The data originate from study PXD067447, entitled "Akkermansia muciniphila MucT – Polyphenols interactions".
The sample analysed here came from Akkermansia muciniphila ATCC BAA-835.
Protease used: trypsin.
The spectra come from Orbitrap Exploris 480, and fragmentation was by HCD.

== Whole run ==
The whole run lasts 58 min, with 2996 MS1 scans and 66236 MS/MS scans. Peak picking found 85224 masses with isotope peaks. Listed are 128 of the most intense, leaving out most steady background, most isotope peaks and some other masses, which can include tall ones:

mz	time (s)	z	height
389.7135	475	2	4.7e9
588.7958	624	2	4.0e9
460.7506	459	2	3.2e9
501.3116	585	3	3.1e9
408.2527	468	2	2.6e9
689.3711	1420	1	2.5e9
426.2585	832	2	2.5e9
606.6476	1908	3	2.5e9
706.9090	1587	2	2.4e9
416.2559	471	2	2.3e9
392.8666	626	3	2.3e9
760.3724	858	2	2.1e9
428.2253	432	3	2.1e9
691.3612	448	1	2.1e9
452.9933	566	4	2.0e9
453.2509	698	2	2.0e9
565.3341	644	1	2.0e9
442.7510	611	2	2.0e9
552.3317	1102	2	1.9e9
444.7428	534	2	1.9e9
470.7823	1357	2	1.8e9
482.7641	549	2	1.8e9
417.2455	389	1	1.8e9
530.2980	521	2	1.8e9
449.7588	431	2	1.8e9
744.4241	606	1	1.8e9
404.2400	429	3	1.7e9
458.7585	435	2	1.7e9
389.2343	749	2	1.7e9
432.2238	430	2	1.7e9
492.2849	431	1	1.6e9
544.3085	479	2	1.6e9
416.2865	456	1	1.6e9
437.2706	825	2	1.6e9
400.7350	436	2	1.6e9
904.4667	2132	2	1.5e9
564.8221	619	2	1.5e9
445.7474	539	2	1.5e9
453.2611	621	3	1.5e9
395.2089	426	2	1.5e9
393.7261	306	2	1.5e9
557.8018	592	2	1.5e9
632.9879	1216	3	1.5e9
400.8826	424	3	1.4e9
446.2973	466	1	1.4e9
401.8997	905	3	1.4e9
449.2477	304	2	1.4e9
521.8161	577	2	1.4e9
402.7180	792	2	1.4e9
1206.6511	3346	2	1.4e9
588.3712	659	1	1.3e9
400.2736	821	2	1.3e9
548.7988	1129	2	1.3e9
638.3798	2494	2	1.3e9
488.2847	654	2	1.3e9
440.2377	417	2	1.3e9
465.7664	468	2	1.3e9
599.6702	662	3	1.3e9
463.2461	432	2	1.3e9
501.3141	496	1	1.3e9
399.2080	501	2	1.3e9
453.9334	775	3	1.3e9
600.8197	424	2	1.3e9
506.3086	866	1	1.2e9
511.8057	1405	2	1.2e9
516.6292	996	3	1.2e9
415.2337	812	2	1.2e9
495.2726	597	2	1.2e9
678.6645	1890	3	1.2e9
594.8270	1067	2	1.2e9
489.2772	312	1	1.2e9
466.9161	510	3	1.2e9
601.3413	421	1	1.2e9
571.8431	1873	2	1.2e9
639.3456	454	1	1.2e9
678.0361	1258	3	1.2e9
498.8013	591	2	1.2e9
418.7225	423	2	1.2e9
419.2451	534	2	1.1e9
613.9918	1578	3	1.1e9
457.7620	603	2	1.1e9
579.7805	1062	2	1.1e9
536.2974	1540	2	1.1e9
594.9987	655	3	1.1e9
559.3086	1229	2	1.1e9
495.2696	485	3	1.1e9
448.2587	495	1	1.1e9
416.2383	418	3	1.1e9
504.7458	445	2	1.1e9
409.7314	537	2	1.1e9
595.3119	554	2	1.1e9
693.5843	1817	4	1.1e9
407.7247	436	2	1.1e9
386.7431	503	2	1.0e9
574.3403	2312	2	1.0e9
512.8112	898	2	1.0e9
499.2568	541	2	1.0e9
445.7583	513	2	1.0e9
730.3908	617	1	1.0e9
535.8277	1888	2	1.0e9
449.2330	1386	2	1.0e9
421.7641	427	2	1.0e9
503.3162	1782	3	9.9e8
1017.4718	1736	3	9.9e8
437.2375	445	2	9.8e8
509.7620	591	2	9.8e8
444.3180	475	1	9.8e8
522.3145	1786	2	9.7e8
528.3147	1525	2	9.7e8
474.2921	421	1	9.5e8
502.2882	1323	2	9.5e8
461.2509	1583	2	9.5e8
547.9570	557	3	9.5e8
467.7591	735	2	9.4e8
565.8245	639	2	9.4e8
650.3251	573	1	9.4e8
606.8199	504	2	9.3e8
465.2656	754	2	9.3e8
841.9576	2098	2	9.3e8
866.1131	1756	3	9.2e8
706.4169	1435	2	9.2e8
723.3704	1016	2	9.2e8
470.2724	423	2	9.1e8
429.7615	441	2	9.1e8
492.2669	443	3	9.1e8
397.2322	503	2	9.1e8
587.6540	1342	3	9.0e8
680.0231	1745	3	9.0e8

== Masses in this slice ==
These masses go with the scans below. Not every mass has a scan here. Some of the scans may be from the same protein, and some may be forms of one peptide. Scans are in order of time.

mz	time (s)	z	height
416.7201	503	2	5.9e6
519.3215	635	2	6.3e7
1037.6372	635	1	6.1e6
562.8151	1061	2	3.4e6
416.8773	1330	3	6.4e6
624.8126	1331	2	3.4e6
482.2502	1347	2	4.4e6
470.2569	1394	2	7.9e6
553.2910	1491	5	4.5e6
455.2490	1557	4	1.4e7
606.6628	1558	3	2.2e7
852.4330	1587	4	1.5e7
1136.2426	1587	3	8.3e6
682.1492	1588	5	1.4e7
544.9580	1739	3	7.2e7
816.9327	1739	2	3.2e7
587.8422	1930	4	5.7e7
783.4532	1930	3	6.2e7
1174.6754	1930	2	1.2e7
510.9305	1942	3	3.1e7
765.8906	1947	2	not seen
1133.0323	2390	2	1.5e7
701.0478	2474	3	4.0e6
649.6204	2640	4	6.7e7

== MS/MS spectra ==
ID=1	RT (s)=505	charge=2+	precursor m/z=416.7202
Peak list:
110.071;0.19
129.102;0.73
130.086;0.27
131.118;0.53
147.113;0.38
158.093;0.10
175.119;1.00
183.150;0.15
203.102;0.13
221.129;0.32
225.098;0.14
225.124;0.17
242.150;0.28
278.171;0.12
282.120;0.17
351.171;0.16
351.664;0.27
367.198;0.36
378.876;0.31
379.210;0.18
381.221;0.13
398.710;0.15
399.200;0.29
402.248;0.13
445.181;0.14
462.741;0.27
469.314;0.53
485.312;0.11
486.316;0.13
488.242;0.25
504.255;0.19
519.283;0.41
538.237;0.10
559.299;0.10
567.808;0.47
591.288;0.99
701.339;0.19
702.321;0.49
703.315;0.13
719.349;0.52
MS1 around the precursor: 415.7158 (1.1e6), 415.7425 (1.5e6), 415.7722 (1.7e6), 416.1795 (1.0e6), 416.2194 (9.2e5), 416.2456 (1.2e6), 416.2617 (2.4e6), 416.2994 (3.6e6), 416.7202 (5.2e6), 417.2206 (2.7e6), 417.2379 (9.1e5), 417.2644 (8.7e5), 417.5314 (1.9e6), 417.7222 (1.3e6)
Match: LQSHGYK - near certain
Fragment ions: imm H 110.07 | y(1)-H2O 129.10 | y(1)-NH3 130.09 | y(1) 147.11 | b(2)-NH3 225.12 | b(2) 242.15 | int(SHG) 282.12 | y(6)-H2O²⁺ 351.17 | y(6)-NH3²⁺ 351.66 | y(3) 367.20 | int(SHGY) 445.18 | y(4) 504.26 | y(5) 591.29 | y(6)-H2O 701.34 | y(6)-NH3 702.32 | y(6) 719.35

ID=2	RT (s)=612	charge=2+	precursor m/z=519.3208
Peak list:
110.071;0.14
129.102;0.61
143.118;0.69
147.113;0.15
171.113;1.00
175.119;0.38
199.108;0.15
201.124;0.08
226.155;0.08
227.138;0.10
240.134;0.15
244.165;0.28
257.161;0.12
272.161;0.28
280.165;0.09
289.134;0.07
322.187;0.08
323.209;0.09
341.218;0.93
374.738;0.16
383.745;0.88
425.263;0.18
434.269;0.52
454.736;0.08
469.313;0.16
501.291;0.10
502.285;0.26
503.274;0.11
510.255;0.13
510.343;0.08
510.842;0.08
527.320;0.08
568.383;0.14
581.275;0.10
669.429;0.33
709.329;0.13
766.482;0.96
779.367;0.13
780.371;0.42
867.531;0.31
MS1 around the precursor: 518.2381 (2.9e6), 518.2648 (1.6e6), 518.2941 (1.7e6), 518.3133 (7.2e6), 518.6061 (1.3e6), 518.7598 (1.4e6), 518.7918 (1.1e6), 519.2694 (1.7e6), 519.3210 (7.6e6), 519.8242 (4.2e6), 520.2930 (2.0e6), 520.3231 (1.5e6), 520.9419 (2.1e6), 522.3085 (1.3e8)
Match: AVTPTVKPPK - near certain
Fragment ions: y(1)-H2O 129.10 | a(2) 143.12 | y(1) 147.11 | b(2) 171.11 | int(TP) 199.11 | int(VT) 201.12 | y(2)-H2O 226.16 | y(2)-NH3 227.14 | y(2) 244.17 | b(3) 272.16 | y(3)-H2O 323.21 | y(3) 341.22 | y(7)-H2O²⁺ 374.74 | y(7)²⁺ 383.75 | y(8)-H2O²⁺ 425.26 | y(8)²⁺ 434.27 | y(4) 469.31 | y(5) 568.38 | y(6) 669.43 | y(7) 766.48 | y(8) 867.53

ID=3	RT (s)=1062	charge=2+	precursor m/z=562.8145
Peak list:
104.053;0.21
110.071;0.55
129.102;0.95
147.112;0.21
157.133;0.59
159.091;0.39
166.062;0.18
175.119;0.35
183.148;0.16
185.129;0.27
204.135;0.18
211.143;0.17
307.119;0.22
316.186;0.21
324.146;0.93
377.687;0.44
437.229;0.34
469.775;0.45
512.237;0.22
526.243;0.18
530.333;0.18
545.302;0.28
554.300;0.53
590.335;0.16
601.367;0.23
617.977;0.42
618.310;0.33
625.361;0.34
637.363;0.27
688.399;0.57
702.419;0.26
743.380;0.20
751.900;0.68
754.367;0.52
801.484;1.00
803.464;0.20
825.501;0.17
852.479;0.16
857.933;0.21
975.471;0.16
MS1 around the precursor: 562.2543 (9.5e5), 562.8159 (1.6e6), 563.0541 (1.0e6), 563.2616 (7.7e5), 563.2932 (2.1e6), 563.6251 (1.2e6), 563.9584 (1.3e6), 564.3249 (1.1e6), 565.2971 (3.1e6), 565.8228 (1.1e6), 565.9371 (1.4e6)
Match: WHLGLGEKGK - near certain
Fragment ions: imm H 110.07 | y(1)-H2O 129.10 | y(1) 147.11 | imm W 159.09 | y(2) 204.14 | b(2) 324.15 | b(3) 437.23 | y(9)²⁺ 469.78 | parent-NH3²⁺ 554.30 | y(7) 688.40 | y(8) 801.48
Probable second peptide in the scan: MRHSLEMTTAIQAAK (3+), giving b(4) 512.24 | y(5) 530.33 | y(6) 601.37 | y(7) 702.42 | b(6) 754.37 | y(8) 803.46

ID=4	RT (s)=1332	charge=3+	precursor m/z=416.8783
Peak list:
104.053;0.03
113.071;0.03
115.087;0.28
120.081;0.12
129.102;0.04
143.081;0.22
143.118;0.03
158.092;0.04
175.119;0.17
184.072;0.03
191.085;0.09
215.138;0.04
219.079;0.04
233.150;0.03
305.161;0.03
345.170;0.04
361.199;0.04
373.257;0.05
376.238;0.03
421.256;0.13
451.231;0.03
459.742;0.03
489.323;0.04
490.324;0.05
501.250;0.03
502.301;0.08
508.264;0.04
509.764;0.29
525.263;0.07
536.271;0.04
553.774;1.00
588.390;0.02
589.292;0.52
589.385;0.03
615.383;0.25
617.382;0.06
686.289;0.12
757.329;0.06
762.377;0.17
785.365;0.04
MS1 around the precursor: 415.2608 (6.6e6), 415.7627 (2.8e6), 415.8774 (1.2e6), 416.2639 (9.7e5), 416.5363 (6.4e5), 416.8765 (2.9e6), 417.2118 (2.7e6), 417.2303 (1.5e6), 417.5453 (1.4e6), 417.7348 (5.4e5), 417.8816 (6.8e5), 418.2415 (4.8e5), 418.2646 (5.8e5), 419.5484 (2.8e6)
Match: AAGMRPEDVFR - near certain
Fragment ions: imm M 104.05 | a(2) 115.09 | imm F 120.08 | b(2) 143.08 | y(1)-NH3 158.09 | y(1) 175.12 | y(2)-NH3 305.16 | int(GMR) 345.17 | y(3) 421.26 | y(7)-NH3²⁺ 451.23 | y(7)²⁺ 459.74 | y(8)²⁺ 525.26 | y(9)²⁺ 553.77 | y(10)²⁺ 589.29 | y(6) 762.38

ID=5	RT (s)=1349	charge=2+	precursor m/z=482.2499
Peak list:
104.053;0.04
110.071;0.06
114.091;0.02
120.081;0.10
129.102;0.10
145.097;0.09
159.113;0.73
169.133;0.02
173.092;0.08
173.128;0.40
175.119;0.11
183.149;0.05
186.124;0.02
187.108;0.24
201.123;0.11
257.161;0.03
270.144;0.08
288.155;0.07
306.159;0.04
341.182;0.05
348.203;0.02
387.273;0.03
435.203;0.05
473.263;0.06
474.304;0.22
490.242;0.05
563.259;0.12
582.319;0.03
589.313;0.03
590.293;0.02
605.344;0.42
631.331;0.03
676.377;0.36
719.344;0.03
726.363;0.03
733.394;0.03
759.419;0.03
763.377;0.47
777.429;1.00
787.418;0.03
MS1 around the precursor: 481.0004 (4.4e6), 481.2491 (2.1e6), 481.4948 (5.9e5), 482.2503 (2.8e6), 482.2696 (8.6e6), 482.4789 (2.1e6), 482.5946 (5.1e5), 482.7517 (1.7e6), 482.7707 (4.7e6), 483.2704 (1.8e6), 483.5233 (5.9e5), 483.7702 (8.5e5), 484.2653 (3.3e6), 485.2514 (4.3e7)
Match: SLSLQEMR - near certain
Fragment ions: imm M 104.05 | a(2) 173.13 | y(1) 175.12 | b(2) 201.12 | b(3)-H2O 270.14 | b(3) 288.16 | y(2) 306.16 | y(3) 435.20 | y(4) 563.26 | y(6) 763.38
Probable second peptide in the scan: SVTAMSIVR (2+), giving b(2) 187.11 | y(3) 387.27 | y(4) 474.30 | y(5) 605.34 | y(6) 676.38 | y(7) 777.43

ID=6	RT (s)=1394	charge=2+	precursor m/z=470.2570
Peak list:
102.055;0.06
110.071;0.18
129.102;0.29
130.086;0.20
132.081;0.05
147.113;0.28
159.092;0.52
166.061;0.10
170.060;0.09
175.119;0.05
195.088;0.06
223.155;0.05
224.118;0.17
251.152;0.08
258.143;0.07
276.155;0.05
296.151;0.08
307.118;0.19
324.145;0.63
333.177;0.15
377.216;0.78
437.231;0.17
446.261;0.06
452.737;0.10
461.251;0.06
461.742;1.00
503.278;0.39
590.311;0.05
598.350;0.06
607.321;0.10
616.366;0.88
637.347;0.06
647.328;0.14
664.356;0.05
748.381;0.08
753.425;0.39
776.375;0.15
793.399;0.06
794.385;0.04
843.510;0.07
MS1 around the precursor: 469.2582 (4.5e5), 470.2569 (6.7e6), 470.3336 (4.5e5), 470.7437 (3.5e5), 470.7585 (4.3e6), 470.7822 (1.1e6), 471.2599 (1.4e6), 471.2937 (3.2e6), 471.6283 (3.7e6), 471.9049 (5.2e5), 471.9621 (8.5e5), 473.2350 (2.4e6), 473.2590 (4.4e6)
Relative to scan 3, the neutral mass is about 185.11 Da lighter. The peaks in common include scan 3's b(2), b(3) and y(1). Shifted by that mass, divided by the ion's charge: that scan's y(7) to 503.28 (y(5) here), y(8) to 616.37 (y(6) here), y(9)²⁺ to 377.22 (y(7)²⁺ here).
Match: WHLGLGEK - near certain
Fragment ions: imm E 102.06 | imm H 110.07 | y(1)-H2O 129.10 | y(1)-NH3 130.09 | y(1) 147.11 | imm W 159.09 | int(HL-CO) 223.16 | int(HL) 251.15 | y(2)-H2O 258.14 | y(2) 276.16 | a(2) 296.15 | b(2) 324.15 | y(3) 333.18 | y(7)²⁺ 377.22 | b(3) 437.23 | y(4) 446.26 | parent-H2O²⁺ 461.25 | parent-NH3²⁺ 461.74 | y(5) 503.28 | y(6)-H2O 598.35 | y(6) 616.37 | b(6) 664.36 | y(7) 753.43 | b(7) 793.40

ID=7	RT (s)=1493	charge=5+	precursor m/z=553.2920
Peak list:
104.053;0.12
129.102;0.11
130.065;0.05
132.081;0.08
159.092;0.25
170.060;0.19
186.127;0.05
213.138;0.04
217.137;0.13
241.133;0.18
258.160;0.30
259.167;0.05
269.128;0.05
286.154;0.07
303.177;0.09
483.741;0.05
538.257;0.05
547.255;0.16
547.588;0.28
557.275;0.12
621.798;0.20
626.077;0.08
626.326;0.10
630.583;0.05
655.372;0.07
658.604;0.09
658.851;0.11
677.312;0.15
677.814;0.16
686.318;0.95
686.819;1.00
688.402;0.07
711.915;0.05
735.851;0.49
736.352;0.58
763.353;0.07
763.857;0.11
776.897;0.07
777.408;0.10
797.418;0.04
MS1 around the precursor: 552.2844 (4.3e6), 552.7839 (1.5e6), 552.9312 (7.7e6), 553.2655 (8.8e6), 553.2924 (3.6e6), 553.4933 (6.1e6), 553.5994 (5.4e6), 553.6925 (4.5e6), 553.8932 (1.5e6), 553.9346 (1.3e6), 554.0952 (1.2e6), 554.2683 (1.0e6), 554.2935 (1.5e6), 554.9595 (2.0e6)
Match: MLQSHGYKTYMIGKWHLGLGEKGK - toss-up
Fragment ions: imm M 104.05 | y(1)-H2O 129.10 | imm W 159.09 | a(2) 217.14 | y(12)²⁺ 655.37 | y(7) 688.40 | y(13)²⁺ 711.92 | y(21)³⁺ 797.42

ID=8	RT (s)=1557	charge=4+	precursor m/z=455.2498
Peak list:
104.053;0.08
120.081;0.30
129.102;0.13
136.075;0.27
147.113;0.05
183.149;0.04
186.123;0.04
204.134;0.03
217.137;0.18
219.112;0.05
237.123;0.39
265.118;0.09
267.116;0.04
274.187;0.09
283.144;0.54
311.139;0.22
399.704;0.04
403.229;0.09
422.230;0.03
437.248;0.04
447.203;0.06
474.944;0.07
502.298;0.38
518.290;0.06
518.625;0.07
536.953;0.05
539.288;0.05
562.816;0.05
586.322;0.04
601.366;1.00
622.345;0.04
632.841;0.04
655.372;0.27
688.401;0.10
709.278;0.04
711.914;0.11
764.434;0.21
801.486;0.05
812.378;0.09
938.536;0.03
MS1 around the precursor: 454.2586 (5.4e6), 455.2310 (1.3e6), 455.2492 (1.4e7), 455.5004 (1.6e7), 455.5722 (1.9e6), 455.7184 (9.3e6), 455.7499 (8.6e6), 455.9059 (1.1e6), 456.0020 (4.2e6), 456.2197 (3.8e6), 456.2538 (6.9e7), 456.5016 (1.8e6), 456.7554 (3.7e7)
Against scan 3, the neutral mass is about 693.36 Da heavier. Recurring here: scan 3's y(1), y(2), y(7) and y(8).
Match: TYMIGKWHLGLGEKGK - near certain
Fragment ions: imm M 104.05 | y(1)-H2O 129.10 | imm Y 136.08 | y(1) 147.11 | y(2)-H2O 186.12 | y(2) 204.13 | a(2) 237.12 | b(2) 265.12 | y(12)³⁺ 437.25 | y(13)³⁺ 474.94 | y(5) 518.29 | y(14)³⁺ 518.63 | y(10)²⁺ 562.82 | y(12)²⁺ 655.37 | y(7) 688.40 | y(13)²⁺ 711.91 | y(8) 801.49 | y(9) 938.54

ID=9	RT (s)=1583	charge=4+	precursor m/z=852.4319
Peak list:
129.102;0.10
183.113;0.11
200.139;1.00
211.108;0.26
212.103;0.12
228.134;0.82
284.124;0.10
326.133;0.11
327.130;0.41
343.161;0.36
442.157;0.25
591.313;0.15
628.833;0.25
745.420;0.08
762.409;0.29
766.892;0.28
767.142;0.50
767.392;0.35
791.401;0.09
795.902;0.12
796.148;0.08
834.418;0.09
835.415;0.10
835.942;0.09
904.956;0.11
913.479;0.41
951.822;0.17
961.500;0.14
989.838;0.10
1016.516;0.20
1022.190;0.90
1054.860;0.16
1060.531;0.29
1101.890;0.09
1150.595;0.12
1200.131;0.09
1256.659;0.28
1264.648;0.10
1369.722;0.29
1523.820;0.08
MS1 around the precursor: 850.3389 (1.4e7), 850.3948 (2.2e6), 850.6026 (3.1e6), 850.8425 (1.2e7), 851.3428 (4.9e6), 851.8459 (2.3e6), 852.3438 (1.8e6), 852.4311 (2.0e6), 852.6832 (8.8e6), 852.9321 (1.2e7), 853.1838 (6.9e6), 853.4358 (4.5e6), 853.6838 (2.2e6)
Match: NLDPNDPIEVSYKHNFPGLPNGKDNKDQLK - very likely
Fragment ions: y(1)-H2O 129.10 | a(2) 200.14 | b(2)-NH3 211.11 | int(PN) 212.10 | b(2) 228.13 | b(3)-NH3 326.13 | int(DPN) 327.13 | b(3) 343.16 | int(DPND) 442.16 | y(11)²⁺ 628.83 | y(6) 745.42 | y(14)²⁺ 762.41 | y(27)⁴⁺ 766.89 | y(27)⁴⁺ isotope 767.14 | y(20)³⁺ 767.39 | y(15)²⁺ 835.94 | y(24)³⁺ 913.48 | y(25)³⁺ 951.82 | y(17)²⁺ 961.50 | y(26)³⁺ 989.84 | y(27)³⁺ 1022.19 | y(28)³⁺ 1060.53 | y(20)²⁺ 1150.60 | y(21)²⁺ 1200.13 | y(11) 1256.66 | y(22)²⁺ 1264.65 | y(14) 1523.82

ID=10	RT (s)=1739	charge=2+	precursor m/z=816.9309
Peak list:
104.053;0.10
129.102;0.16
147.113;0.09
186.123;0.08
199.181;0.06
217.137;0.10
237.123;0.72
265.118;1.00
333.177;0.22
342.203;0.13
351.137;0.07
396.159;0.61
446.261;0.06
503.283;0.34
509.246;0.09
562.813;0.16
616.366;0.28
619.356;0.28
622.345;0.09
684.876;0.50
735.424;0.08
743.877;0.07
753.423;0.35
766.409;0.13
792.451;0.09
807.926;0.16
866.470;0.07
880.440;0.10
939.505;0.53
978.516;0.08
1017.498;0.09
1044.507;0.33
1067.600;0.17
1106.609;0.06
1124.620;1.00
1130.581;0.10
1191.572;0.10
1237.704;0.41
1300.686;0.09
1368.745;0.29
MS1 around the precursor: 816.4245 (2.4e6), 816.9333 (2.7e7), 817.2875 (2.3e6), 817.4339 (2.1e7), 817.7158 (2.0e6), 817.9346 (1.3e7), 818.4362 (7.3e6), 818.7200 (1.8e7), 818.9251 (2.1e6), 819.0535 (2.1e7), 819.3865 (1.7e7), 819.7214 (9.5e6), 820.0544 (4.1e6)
Against scan 8, the neutral mass is about 185.12 Da lighter. Recurring here: scan 8's b(2) and y(1). Moved by the same mass, divided by the ion's charge: scan 8's y(5) to 333.18 (y(3) here), y(7) to 503.28 (y(5) here), y(8) to 616.37 (y(6) here), y(9) to 753.42 (y(7) here), y(12)²⁺ to 562.81 (y(10)²⁺ here).
Match: TYMIGKWHLGLGEK - near certain
Fragment ions: imm M 104.05 | y(1)-H2O 129.10 | y(1) 147.11 | int(GK) 186.12 | a(2) 237.12 | b(2) 265.12 | y(3) 333.18 | b(3) 396.16 | y(4) 446.26 | y(5) 503.28 | b(4) 509.25 | y(10)²⁺ 562.81 | y(6) 616.37 | y(11)²⁺ 619.36 | y(12)²⁺ 684.88 | b(13)²⁺ 743.88 | y(7) 753.42 | y(13)²⁺ 766.41 | parent-H2O²⁺ 807.93 | b(7) 880.44 | y(8) 939.51 | b(8) 1017.50 | y(9) 1067.60 | y(10)-H2O 1106.61 | y(10) 1124.62 | b(9) 1130.58 | y(11) 1237.70 | b(11) 1300.69 | y(12) 1368.75

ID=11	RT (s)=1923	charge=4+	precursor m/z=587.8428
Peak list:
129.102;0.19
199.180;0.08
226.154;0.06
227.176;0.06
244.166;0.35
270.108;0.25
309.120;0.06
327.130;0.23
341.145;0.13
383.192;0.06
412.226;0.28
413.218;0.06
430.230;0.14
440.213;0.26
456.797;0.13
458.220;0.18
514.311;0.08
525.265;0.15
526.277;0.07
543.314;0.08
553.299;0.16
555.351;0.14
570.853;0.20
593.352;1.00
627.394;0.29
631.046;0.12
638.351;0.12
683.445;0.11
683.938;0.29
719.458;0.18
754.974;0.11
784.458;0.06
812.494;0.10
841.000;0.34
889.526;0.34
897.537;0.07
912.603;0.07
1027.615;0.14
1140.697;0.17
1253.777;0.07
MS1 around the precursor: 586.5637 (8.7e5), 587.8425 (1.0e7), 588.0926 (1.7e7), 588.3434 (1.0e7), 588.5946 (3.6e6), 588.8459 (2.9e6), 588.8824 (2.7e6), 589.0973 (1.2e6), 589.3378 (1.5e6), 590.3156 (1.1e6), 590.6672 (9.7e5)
Match: EGTGILPGDAALIIDTKKPTLPK - near certain
Fragment ions: y(1)-H2O 129.10 | int(IL-CO) 199.18 | y(2)-H2O 226.15 | int(IL) 227.18 | y(2) 244.17 | b(3)-H2O 270.11 | b(4)-H2O 327.13 | int(PGDA) 341.15 | int(LPGD) 383.19 | a(5) 430.23 | b(5)-H2O 440.21 | y(8)²⁺ 456.80 | b(5) 458.22 | y(9)²⁺ 514.31 | int(PGDAAL) 525.27 | b(6)-H2O 553.30 | y(5) 555.35 | y(10)²⁺ 570.85 | y(17)³⁺ 593.35 | y(11)²⁺ 627.39 | y(18)³⁺ 631.05 | y(6) 683.45 | y(12)²⁺ 683.94 | y(13)²⁺ 719.46 | y(14)²⁺ 754.97 | y(15)²⁺ 812.49 | y(16)²⁺ 841.00 | y(17)²⁺ 889.53 | y(9) 1027.62 | y(10) 1140.70 | y(11) 1253.78

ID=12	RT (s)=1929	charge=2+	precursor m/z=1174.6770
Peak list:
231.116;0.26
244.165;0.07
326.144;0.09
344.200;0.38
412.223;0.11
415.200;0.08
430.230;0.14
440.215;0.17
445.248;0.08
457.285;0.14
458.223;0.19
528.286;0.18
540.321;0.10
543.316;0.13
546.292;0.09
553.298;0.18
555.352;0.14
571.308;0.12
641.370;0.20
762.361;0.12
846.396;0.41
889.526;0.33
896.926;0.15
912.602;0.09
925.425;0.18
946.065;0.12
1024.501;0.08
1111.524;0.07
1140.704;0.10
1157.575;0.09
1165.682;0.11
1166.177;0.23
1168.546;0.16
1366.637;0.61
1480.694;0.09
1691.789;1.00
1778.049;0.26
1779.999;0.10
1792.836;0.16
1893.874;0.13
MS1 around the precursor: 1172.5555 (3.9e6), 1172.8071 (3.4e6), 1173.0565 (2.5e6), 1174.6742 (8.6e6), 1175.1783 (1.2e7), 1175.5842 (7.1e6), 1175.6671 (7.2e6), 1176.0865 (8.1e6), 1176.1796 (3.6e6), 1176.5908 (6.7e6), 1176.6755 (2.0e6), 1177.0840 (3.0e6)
The same neutral mass as scan 11, at another charge and at about the same time. Shared peaks include scan 11's b(5), y(2), y(5), y(10) and y(17)²⁺.
Match: EGTGILPGDAALIIDTKKPTLPK - very likely
Fragment ions: y(2) 244.17 | a(5) 430.23 | b(5)-H2O 440.22 | b(5) 458.22 | a(6) 543.32 | b(6)-H2O 553.30 | y(5) 555.35 | b(6) 571.31 | y(17)²⁺ 889.53 | y(8) 912.60 | y(18)²⁺ 946.07 | y(10) 1140.70 | parent-H2O²⁺ 1165.68 | parent-NH3²⁺ 1166.18 | y(17) 1778.05
Probable second peptide in the scan: MVILTTPNNPTGSVYSEEELR (2+), giving b(2) 231.12 | b(3) 344.20 | b(4) 457.29 | y(4) 546.29 | y(6) 762.36 | y(7) 925.43 | y(8) 1024.50 | y(9) 1111.52 | y(10) 1168.55 | y(13) 1480.69 | y(15) 1691.79 | y(16) 1792.84 | y(17) 1893.87

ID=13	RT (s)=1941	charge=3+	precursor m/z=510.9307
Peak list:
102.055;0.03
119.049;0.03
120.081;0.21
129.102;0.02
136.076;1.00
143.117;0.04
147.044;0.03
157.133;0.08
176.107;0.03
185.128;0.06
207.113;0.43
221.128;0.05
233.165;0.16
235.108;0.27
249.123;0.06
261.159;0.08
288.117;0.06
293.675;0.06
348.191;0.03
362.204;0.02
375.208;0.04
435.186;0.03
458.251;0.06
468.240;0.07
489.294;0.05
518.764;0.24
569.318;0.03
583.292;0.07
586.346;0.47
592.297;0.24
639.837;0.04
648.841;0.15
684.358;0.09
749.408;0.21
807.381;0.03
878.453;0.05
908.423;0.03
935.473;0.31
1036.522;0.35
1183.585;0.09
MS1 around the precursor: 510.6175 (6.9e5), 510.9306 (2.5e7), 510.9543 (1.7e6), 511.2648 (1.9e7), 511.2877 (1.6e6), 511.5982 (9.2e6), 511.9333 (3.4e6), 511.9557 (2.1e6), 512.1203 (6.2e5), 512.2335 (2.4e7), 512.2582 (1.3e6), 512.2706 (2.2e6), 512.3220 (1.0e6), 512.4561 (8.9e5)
Match: YALFTGEYPWRK - near certain
Fragment ions: imm E 102.06 | imm F 120.08 | y(1)-H2O 129.10 | imm Y 136.08 | int(AL-CO) 157.13 | int(AL) 185.13 | a(2) 207.11 | int(FT-CO) 221.13 | int(LF-CO) 233.17 | b(2) 235.11 | int(FT) 249.12 | int(LF) 261.16 | int(TGE) 288.12 | y(4)²⁺ 293.68 | b(3) 348.19 | int(LFT) 362.20 | y(5)²⁺ 375.21 | int(FTGE) 435.19 | y(7)²⁺ 468.24 | y(3) 489.29 | y(8)²⁺ 518.76 | y(4)-NH3 569.32 | y(9)-H2O²⁺ 583.29 | y(4) 586.35 | y(9)²⁺ 592.30 | y(10)-H2O²⁺ 639.84 | y(10)²⁺ 648.84 | y(11)²⁺ 684.36 | y(5) 749.41 | y(6) 878.45 | y(7) 935.47 | y(8) 1036.52 | y(9) 1183.59

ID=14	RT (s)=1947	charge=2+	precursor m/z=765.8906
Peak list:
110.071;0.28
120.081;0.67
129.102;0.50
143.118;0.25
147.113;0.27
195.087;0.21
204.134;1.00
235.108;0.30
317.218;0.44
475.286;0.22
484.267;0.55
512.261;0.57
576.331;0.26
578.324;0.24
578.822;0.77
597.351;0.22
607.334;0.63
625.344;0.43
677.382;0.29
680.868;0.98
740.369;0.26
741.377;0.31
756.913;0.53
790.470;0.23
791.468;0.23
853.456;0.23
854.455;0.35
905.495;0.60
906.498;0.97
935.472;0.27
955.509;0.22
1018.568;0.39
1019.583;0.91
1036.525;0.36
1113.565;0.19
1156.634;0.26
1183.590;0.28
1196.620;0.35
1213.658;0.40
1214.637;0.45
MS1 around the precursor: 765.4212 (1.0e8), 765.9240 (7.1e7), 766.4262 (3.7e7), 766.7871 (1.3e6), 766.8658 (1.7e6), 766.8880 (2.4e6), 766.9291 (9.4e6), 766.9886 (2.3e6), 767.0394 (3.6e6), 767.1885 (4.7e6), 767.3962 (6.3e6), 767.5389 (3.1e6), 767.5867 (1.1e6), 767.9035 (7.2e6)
Same neutral mass as scan 13, at another charge and at about the same time. Shared peaks include that scan's b(2), y(7), y(8) and y(9).
Match: YALFTGEYPWRK - very likely
Fragment ions: imm F 120.08 | y(1)-H2O 129.10 | y(1) 147.11 | b(2) 235.11 | y(7) 935.47 | y(8) 1036.53 | y(9) 1183.59
Probable second peptide in the scan: GLFGHIDITTGTLGK (2+), giving y(2) 204.13 | y(3) 317.22 | y(5) 475.29 | b(5) 512.26 | b(6) 625.34 | y(7) 677.38 | b(7) 740.37 | y(8) 790.47 | b(8) 853.46 | y(9) 905.50

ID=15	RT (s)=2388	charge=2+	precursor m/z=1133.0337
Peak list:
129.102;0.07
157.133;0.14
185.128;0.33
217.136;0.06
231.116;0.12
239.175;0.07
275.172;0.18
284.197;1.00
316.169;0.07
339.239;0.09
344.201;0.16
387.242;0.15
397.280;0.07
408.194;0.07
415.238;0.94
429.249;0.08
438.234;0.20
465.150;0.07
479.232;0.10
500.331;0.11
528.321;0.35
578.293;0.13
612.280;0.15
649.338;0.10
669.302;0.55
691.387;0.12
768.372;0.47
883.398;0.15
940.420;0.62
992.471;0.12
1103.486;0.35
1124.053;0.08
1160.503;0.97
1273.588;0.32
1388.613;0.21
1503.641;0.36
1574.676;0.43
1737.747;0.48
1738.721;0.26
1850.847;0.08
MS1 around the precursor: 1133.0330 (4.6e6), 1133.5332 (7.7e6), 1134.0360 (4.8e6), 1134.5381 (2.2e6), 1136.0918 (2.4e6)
Match: AIVMIYADDLGYGDVGC(+71.04)YGAK - very likely
Fragment ions: y(1)-H2O 129.10 | a(2) 157.13 | b(2) 185.13 | int(VM) 231.12 | y(3) 275.17 | b(3) 284.20 | int(IVM) 344.20 | a(4) 387.24 | int(MIY) 408.19 | b(4) 415.24 | y(4) 438.23 | int(MIYA) 479.23 | b(5) 528.32 | y(5) 612.28 | y(6) 669.30 | b(6) 691.39 | y(7) 768.37 | y(8) 883.40 | y(9) 940.42 | b(9) 992.47 | y(10) 1103.49 | y(11) 1160.50 | y(12) 1273.59 | y(13) 1388.61 | y(14) 1503.64 | y(15) 1574.68 | y(16) 1737.75

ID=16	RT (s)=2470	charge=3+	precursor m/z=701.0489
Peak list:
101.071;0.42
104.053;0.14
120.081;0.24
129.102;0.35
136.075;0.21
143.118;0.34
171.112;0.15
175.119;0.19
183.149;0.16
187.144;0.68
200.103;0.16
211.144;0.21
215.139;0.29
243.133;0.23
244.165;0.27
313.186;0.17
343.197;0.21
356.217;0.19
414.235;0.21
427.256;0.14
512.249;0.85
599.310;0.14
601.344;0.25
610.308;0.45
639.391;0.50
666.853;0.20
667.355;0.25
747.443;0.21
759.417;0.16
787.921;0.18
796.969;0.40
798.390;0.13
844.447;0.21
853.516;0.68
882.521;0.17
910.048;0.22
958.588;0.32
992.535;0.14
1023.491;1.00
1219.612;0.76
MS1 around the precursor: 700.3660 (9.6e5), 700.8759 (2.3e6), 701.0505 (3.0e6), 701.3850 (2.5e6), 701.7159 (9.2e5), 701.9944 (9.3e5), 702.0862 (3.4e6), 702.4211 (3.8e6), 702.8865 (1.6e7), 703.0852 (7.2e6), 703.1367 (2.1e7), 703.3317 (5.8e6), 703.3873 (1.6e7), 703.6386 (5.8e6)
Match: TLQALLELPVPQWYHHR - near certain
Fragment ions: imm Q 101.07 | imm Y 136.08 | y(1) 175.12 | int(LP-CO) 183.15 | a(2) 187.14 | int(QA) 200.10 | int(LP) 211.14 | b(2) 215.14 | int(LE) 243.13 | int(LQA) 313.19 | b(3) 343.20 | int(LLE) 356.22 | b(4) 414.24 | int(ALLE) 427.26 | y(7)²⁺ 512.25 | y(9)²⁺ 610.31 | y(10)²⁺ 666.85 | y(10)²⁺ isotope 667.36 | y(12)²⁺ 787.92 | y(13)²⁺ 844.45 | b(8) 882.52 | y(7) 1023.49 | y(9) 1219.61

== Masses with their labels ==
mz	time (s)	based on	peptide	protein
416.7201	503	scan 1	LQSHGYK	Sulfatase (B2ULS2)
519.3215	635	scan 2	AVTPTVKPPK	Sulfatase (B2ULS2)
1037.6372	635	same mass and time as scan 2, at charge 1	AVTPTVKPPK	Sulfatase (B2ULS2)
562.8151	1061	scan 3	WHLGLGEKGK	Sulfatase (B2ULS2)
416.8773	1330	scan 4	AAGMRPEDVFR	Glutamyl-tRNA synthetase class Ic (B2UL40)
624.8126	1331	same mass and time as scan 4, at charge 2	AAGMRPEDVFR	Glutamyl-tRNA synthetase class Ic (B2UL40)
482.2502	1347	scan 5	SLSLQEMR	Glutamyl-tRNA synthetase class Ic (B2UL40)
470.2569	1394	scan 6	WHLGLGEK	Sulfatase (B2ULS2)
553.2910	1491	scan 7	MLQSHGYKTYMIGKWHLGLGEKGK (uncertain)	Sulfatase (B2ULS2), if the peptide is right
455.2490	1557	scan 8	TYMIGKWHLGLGEKGK	Sulfatase (B2ULS2)
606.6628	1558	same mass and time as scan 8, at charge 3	TYMIGKWHLGLGEKGK	Sulfatase (B2ULS2)
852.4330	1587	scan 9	NLDPNDPIEVSYKHNFPGLPNGKDNKDQLK	Sulfatase (B2ULS2)
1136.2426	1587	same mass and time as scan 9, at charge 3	NLDPNDPIEVSYKHNFPGLPNGKDNKDQLK	Sulfatase (B2ULS2)
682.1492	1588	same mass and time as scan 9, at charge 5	NLDPNDPIEVSYKHNFPGLPNGKDNKDQLK	Sulfatase (B2ULS2)
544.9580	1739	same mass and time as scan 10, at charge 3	TYMIGKWHLGLGEK	Sulfatase (B2ULS2)
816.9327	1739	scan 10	TYMIGKWHLGLGEK	Sulfatase (B2ULS2)
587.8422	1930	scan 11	EGTGILPGDAALIIDTKKPTLPK	Sulfatase (B2ULS2)
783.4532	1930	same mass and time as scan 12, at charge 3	EGTGILPGDAALIIDTKKPTLPK	Sulfatase (B2ULS2)
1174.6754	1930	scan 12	EGTGILPGDAALIIDTKKPTLPK	Sulfatase (B2ULS2)
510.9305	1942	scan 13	YALFTGEYPWRK	Sulfatase (B2ULS2)
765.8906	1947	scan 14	YALFTGEYPWRK	Sulfatase (B2ULS2)
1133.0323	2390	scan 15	AIVMIYADDLGYGDVGC(+71.04)YGAK	Sulfatase (B2ULS2)
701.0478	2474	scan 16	TLQALLELPVPQWYHHR	Glutamyl-tRNA synthetase class Ic (B2UL40)
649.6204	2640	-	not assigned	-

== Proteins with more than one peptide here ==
- Scans 1, 2, 3, 6, 8, 9, 10, 11, 12, 13, 14 and 15: 10 peptides of Sulfatase (Amuc_0121, B2ULS2). These scans cover residues 21-51, 83-117, 119-141 and 183-212 of its 526 residues. Scan 7 may belong here too.
- Scans 4, 5 and 16: 3 peptides of Glutamyl-tRNA synthetase class Ic (Amuc_1491, B2UL40). These scans cover residues 226-242 and 258-276 of its 281 residues.